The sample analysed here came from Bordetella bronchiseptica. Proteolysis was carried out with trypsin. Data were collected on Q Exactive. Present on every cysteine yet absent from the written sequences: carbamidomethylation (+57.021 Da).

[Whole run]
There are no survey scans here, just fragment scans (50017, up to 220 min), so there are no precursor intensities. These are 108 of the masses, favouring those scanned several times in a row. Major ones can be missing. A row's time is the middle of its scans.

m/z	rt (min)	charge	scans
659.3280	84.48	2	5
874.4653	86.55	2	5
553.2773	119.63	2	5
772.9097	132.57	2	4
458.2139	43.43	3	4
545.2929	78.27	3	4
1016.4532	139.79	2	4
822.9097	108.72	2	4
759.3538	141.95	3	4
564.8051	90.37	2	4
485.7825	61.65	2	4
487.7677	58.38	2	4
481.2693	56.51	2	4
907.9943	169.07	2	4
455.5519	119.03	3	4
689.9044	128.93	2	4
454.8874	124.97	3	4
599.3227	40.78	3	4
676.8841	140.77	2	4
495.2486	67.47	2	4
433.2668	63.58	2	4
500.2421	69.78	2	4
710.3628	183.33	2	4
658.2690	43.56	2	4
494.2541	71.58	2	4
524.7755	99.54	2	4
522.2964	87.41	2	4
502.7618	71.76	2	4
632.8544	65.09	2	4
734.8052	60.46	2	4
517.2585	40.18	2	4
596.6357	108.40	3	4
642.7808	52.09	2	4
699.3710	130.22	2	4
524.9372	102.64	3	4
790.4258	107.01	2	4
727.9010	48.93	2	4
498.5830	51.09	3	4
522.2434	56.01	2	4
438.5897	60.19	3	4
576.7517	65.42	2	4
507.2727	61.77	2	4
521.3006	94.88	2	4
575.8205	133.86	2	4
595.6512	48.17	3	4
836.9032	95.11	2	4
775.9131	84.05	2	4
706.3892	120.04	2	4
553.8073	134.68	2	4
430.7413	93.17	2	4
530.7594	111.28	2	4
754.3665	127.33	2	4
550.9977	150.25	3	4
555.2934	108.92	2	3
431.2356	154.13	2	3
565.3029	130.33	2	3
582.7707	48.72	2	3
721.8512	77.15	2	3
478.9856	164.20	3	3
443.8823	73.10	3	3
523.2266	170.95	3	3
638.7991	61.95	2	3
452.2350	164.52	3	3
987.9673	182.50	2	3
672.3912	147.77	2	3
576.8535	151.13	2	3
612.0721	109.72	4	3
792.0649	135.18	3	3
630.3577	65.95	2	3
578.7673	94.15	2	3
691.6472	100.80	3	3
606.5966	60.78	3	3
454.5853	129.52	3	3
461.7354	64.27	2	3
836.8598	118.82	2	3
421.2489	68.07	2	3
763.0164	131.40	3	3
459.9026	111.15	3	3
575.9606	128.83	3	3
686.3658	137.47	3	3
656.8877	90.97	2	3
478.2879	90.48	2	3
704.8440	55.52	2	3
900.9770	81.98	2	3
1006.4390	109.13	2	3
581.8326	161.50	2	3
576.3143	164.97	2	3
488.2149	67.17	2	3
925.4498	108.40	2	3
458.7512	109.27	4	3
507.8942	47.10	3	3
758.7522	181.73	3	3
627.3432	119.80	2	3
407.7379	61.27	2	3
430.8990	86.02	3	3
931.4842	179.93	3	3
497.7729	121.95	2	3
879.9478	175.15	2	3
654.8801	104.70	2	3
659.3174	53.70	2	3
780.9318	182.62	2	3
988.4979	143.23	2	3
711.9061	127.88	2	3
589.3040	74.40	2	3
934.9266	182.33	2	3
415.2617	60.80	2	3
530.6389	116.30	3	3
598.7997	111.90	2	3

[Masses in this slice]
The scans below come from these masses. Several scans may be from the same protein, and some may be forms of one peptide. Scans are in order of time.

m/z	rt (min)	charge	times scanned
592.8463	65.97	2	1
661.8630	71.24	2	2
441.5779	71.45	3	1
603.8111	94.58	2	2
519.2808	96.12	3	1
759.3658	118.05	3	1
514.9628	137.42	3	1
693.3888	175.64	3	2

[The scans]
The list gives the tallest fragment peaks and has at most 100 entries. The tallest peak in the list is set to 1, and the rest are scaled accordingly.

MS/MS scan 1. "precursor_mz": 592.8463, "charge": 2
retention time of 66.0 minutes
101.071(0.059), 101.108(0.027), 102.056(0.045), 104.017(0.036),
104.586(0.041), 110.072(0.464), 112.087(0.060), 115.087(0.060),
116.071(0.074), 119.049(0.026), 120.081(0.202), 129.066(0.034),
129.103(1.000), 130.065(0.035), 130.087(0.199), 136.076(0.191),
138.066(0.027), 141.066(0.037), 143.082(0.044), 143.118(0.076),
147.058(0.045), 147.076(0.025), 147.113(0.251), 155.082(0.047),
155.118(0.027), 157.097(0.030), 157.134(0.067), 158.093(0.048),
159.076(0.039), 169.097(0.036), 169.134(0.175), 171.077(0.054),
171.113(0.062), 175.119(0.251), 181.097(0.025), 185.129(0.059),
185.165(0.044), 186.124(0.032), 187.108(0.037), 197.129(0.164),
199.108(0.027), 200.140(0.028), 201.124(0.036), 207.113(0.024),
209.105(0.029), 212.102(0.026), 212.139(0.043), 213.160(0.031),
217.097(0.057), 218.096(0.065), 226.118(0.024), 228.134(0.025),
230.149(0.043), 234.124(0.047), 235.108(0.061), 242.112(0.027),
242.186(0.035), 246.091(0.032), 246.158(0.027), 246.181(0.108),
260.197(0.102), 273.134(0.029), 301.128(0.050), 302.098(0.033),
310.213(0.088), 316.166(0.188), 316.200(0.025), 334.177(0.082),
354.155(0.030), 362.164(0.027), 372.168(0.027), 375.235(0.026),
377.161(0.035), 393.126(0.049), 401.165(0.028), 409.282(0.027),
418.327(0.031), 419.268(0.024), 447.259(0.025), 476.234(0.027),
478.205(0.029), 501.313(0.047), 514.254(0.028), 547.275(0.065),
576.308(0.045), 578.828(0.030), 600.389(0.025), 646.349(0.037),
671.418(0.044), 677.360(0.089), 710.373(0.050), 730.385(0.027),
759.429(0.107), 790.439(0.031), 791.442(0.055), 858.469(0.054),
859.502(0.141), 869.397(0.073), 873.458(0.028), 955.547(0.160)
Marked peaks:
y1 147.11
y2 246.18
y4 476.23
y5 547.28
y6 646.35
y7 759.43
y9 955.55
b2 230.15
y1-H2O 129.10
y1-NH3 130.09
b2-H2O 212.14
immonium K 101.11
Candidates:
  TKPVLVADDVK | 90%

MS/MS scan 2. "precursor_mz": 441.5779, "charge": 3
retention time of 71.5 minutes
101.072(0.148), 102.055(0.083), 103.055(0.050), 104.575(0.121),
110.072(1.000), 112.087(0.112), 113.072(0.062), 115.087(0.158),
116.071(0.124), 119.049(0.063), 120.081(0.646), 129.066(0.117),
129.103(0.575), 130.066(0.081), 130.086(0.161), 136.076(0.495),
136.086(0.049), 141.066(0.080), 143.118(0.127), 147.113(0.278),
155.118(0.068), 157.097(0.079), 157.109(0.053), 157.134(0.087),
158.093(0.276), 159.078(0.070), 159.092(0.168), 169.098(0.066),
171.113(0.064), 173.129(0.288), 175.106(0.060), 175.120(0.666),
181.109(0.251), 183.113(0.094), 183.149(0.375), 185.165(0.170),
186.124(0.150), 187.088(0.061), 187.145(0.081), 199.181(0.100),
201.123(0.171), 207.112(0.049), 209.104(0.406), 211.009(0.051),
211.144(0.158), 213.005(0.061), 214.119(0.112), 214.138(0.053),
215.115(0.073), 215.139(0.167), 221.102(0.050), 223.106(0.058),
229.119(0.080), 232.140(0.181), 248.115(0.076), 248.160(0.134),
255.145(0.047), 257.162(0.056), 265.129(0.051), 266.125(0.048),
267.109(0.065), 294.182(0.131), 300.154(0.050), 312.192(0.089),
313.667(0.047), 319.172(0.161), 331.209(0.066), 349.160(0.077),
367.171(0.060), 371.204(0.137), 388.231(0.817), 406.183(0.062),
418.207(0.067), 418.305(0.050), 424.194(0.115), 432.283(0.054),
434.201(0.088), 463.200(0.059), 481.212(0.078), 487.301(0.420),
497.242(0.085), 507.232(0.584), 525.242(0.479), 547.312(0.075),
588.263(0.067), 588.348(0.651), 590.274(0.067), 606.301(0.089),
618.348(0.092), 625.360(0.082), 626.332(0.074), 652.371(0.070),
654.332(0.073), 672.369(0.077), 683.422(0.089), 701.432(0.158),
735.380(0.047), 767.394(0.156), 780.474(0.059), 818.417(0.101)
Marked peaks:
y1 175.12
y3 331.21
y4 388.23
y5 487.30
y6 588.35
y7 701.43
b2 209.10
b3 266.13
b4 367.17
b5 424.19
b6 525.24
b8 735.38
y1-H2O 157.11
y1-NH3 158.09
y2-NH3 257.16
y4-NH3 371.20
y7-H2O 683.42
y8-H2O 780.47
b3-H2O 248.12
b4-H2O 349.16
b5-H2O 406.18
b6-H2O 507.23
b9-H2O 818.42
a2 181.11
int. AG-CO 101.07
int. AG 129.07
int. VG-CO 129.10
int. GT-H2O 141.07
int. VG 157.10
int. GT 159.08
int. TV-CO 173.13
int. TV-H2O 183.11
int. PL-CO 183.15
int. LT-CO 187.15
int. TV 201.12
int. PL 211.14
int. VGG 214.12
int. LT 215.14
int. TPL-H2O 294.18
int. TPL 312.19
immonium H 110.07
immonium R-NH3 112.09
Candidates:
  HAGTGTPLTVGGVR | 99%

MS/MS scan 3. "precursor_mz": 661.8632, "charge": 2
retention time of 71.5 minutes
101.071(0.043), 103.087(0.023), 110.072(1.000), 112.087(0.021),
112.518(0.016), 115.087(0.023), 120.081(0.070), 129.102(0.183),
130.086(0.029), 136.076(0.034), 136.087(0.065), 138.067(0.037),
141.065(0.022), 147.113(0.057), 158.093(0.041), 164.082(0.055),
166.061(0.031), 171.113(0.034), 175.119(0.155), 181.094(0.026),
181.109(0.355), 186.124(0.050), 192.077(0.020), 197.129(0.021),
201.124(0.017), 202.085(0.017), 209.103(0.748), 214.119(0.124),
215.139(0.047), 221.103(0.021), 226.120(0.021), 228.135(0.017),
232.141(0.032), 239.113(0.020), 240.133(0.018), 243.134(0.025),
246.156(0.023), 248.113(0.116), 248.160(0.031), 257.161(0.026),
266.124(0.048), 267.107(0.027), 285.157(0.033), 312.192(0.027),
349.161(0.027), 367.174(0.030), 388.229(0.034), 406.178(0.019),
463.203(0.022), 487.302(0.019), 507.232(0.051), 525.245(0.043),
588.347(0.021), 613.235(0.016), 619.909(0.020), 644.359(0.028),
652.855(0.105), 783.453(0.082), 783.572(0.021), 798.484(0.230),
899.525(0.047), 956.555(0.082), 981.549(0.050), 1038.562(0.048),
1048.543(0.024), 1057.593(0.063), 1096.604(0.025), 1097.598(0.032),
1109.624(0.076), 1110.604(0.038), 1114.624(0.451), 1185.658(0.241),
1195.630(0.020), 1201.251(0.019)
Same neutral mass as scan 2, in a different charge state and at about the same time. Shared peaks include that scan's b2, b3, b4, b6, y1, y4, y5 and y6.
Marked peaks:
y1 175.12
y4 388.23
y5 487.30
y6 588.35
y8 798.48
y9 899.53
y10 956.56
y11 1057.59
y12 1114.62
y13 1185.66
b2 209.10
b3 266.12
b4 367.17
b6 525.25
y1-NH3 158.09
y2-NH3 257.16
y12-H2O 1096.60
y12-NH3 1097.60
b3-H2O 248.11
b4-H2O 349.16
b5-H2O 406.18
b6-H2O 507.23
a2 181.11
precursor-H2O^2 652.86
int. LT-H2O 197.13
int. TV 201.12
int. VGG 214.12
int. LT 215.14
int. TPL 312.19
immonium H 110.07
immonium R-NH3 112.09
Candidates:
  HAGTGTPLTVGGVR | 99%

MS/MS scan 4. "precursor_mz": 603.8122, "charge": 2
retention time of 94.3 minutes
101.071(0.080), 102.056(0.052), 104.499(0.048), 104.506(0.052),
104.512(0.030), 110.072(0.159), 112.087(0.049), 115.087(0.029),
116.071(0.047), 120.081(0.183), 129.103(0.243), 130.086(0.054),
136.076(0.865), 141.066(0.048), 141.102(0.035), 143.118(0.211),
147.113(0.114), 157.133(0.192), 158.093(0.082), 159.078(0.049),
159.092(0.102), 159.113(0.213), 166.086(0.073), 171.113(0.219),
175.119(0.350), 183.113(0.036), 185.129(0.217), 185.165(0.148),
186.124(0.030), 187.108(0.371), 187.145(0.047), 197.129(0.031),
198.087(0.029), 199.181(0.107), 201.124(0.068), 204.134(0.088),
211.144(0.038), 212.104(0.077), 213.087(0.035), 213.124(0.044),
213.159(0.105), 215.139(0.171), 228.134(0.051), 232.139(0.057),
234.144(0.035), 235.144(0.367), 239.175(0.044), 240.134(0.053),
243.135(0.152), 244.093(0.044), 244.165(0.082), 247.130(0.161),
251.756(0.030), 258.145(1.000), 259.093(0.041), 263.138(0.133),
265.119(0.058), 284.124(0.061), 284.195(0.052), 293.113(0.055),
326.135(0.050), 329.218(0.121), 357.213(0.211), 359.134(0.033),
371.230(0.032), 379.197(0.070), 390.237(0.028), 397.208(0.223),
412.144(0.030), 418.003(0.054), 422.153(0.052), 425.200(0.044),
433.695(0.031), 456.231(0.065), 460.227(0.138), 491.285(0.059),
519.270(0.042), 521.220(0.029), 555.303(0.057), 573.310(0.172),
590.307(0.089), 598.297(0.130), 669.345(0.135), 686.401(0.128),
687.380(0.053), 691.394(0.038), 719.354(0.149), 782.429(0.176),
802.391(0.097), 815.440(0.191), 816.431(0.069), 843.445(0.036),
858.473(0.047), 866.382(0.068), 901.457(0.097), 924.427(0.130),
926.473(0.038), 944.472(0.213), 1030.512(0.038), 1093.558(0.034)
Marked peaks:
y1 175.12
y2 232.14
y4 460.23
y5 573.31
y6 686.40
y7 815.44
y8 944.47
b2 263.14
b4 521.22
y1-NH3 158.09
y8-H2O 926.47
a2 235.14
int. YEE 422.15
immonium E 102.06
immonium R-NH3 112.09
immonium Y 136.08
Candidates:
  VYEEIINNGR | 99%

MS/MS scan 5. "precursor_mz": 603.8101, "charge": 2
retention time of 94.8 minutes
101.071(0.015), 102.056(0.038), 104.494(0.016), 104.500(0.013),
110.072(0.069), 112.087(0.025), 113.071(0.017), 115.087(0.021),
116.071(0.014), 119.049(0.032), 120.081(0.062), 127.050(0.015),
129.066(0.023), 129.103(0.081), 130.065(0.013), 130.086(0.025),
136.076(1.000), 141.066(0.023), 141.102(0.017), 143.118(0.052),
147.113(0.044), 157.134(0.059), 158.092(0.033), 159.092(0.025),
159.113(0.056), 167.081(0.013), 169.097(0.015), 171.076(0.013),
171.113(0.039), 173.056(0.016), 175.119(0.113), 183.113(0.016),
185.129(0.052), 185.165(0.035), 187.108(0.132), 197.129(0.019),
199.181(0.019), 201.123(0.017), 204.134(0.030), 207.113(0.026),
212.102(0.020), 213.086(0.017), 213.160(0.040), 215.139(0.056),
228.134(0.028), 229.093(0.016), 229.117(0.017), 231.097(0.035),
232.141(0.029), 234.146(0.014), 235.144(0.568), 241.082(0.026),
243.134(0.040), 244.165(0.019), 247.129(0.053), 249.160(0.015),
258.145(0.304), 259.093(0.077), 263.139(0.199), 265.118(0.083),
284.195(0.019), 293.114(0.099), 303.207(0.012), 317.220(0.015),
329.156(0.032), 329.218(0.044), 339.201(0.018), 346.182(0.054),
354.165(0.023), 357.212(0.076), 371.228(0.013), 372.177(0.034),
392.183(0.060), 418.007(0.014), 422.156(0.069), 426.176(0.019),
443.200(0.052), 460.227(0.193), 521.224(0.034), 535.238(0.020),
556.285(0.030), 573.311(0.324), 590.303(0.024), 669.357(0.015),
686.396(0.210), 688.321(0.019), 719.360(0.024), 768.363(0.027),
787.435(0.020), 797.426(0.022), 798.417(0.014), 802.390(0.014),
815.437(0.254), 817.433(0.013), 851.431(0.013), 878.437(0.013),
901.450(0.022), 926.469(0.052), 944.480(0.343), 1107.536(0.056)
Same precursor as scan 4. The peaks in common include that scan's b4, y1, y2, y4, y5, y6, y7 and y8.
Marked peaks:
y1 175.12
y2 232.14
y3 346.18
y4 460.23
y5 573.31
y6 686.40
y7 815.44
y8 944.48
y9 1107.54
b2 263.14
b3 392.18
b4 521.22
y1-NH3 158.09
y3-NH3 329.16
y4-NH3 443.20
y5-NH3 556.29
y7-H2O 797.43
y7-NH3 798.42
y8-H2O 926.47
a2 235.14
int. EI-CO 215.14
int. IN 228.13
int. NN 229.09
int. EE-CO 231.10
int. EE-H2O 241.08
int. EI 243.13
int. EE 259.09
int. YE-CO 265.12
int. YE 293.11
int. EEI-H2O 354.17
int. EEI 372.18
int. YEE 422.16
int. YEEI 535.24
immonium E 102.06
immonium R-NH3 112.09
immonium Y 136.08
Candidates:
  VYEEIINNGR | 99%

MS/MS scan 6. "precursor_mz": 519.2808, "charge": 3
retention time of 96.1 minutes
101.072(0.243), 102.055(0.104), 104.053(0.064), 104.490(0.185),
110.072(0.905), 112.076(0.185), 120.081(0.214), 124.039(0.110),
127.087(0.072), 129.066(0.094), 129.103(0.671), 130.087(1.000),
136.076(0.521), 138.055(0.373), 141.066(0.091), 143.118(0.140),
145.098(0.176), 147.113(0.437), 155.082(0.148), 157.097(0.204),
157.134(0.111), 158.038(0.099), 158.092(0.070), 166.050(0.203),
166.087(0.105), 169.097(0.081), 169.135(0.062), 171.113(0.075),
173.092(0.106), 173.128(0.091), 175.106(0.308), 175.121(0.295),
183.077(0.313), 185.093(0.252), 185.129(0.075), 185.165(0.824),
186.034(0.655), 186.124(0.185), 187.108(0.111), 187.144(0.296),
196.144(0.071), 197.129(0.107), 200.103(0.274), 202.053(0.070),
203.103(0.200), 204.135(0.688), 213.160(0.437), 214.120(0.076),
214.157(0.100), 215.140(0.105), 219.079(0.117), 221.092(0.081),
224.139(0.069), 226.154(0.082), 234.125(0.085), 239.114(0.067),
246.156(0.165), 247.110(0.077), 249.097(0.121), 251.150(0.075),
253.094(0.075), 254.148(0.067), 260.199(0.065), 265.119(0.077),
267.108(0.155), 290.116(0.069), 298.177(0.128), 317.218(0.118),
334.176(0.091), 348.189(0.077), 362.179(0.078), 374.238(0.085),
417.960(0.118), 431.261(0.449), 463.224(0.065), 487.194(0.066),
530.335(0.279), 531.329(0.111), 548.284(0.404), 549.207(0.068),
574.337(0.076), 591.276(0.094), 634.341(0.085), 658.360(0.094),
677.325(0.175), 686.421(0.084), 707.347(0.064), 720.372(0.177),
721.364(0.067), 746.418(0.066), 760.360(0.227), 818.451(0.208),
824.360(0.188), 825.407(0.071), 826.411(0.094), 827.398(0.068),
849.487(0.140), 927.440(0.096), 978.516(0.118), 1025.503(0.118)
Marked peaks:
y1 147.11
y2 204.14
y3 317.22
y4 374.24
y5 431.26
y6 530.34
y8 686.42
y9 849.49
y10 978.52
b2 200.10
b6 707.35
b8 927.44
y1-H2O 129.10
y1-NH3 130.09
y2-H2O 186.12
y2-NH3 187.11
b2-NH3 183.08
int. VGG 214.12
int. HEYG 487.19
immonium Q 101.07
immonium E 102.06
immonium H 110.07
immonium Y 136.08
Candidates:
  AQQLHEYGVVGGIGK | 99%

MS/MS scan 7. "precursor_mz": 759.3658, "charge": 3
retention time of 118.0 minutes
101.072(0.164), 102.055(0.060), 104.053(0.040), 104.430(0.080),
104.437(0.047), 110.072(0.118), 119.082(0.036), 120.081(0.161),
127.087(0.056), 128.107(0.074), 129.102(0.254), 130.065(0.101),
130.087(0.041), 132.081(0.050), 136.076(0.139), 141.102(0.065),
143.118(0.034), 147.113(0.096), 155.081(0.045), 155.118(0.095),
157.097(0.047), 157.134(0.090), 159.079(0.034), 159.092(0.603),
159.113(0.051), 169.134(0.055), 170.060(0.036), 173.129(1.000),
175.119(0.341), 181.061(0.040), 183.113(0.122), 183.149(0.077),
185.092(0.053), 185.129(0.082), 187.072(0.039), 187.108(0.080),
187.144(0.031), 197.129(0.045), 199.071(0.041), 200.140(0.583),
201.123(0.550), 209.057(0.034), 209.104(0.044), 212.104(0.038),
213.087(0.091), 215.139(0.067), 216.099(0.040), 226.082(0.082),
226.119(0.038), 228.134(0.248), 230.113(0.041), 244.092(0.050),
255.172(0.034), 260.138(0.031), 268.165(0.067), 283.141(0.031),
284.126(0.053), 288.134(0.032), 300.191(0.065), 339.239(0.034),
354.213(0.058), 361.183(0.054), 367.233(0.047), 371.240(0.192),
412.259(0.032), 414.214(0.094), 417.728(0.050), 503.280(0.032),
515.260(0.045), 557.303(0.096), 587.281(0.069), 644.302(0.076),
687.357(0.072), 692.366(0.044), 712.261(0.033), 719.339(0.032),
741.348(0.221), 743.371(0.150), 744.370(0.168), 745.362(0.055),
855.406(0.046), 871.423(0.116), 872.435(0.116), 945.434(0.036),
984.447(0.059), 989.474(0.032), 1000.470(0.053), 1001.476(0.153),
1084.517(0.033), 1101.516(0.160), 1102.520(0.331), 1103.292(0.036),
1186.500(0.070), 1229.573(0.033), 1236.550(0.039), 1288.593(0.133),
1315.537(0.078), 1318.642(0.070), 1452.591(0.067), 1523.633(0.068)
Marked peaks:
y1 175.12
y3 361.18
y5 587.28
y6 644.30
y7 741.35
y8 855.41
y9 984.45
y11 1186.50
y12 1315.54
y13 1452.59
y14 1523.63
y18^2 945.43
b2 201.12
b3 300.19
b2-H2O 183.11
a2 173.13
int. PLG 268.17
int. GPE 284.13
int. PLGV 367.23
immonium E 102.06
immonium H 110.07
Candidates:
  TVVSPLGVAHESDENPGPEADR | 99%
Apparently also in the isolation window: NLWTEQGEGEPVR, charge 2, m/z 757.87; its peaks: b2 228.13, y3 371.24, b3 414.21, b4 515.26, y5 557.30, y7 743.37, y8 871.42, y9 1000.47, y10 1101.52

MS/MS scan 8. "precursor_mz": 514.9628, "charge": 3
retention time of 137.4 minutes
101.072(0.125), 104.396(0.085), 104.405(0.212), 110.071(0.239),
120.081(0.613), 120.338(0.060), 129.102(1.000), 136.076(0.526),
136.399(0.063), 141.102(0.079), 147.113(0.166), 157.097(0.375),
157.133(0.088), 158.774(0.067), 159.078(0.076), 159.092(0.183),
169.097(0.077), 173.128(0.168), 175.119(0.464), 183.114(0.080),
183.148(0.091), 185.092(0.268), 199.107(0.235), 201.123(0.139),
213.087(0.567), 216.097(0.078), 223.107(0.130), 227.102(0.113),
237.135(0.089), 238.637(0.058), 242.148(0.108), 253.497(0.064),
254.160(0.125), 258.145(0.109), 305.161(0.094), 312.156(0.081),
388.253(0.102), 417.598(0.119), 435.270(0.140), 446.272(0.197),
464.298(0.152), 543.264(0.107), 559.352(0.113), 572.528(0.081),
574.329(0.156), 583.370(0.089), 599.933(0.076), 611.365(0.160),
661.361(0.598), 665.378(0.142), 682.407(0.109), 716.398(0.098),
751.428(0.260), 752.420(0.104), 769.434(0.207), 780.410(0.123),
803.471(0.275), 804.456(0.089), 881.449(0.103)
Marked peaks:
y1 175.12
y4 446.27
y5 574.33
y6 661.36
b2 254.16
b4 464.30
b5 611.37
b6 682.41
b7 769.43
b2-NH3 237.14
b6-NH3 665.38
b7-H2O 751.43
a5 583.37
immonium Q 101.07
immonium F 120.08
Candidates:
  PRPIFASISQSALR | 99%

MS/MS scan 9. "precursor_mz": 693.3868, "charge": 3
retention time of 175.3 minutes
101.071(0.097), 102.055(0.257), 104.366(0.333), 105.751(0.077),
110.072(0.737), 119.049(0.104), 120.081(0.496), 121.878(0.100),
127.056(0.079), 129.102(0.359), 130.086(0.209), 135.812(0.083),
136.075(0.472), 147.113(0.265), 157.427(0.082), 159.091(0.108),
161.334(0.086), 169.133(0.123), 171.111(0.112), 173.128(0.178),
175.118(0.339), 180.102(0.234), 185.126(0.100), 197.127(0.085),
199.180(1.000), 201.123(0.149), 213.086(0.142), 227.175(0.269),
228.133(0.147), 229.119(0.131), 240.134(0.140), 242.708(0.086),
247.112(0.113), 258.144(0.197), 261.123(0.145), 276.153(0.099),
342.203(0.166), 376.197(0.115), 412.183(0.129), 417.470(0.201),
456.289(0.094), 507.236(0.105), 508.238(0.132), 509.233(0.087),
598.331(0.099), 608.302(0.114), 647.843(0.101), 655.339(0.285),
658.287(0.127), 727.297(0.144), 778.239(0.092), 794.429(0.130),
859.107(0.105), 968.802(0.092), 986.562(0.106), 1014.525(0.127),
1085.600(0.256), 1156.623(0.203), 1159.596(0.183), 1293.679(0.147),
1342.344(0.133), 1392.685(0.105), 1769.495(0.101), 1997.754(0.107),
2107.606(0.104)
Marked peaks: none
Candidates: no confident match

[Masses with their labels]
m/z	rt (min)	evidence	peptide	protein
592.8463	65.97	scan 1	TKPVLVADDVK	Heme-binding protein (A0A0H3LSH5)
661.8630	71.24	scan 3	HAGTGTPLTVGGVR	Alanine racemase (A0ABR4RC18)
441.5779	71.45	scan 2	HAGTGTPLTVGGVR	Alanine racemase (A0ABR4RC18)
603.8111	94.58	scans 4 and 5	VYEEIINNGR	Heme-binding protein (A0A0H3LSH5)
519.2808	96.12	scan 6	AQQLHEYGVVGGIGK	Alanine racemase (A0ABR4RC18)
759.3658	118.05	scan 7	TVVSPLGVAHESDENPGPEADR	Glycosyltransferases group 1 (A0ABR4RGD2)
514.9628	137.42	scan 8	PRPIFASISQSALR	Alanine racemase (A0ABR4RC18)
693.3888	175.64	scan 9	no label	-

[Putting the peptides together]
- Scans 1, 4 and 5: 2 peptides of Heme-binding protein (BB3727, A0A0H3LSH5). These scans cover residues 3-13 and 74-83 of its 135 residues.
- Scans 2, 3, 6 and 8: 3 peptides of Alanine racemase (alr_2, A0ABR4RC18). These scans cover residues 2-15, 154-168 and 296-309 of its 375 residues.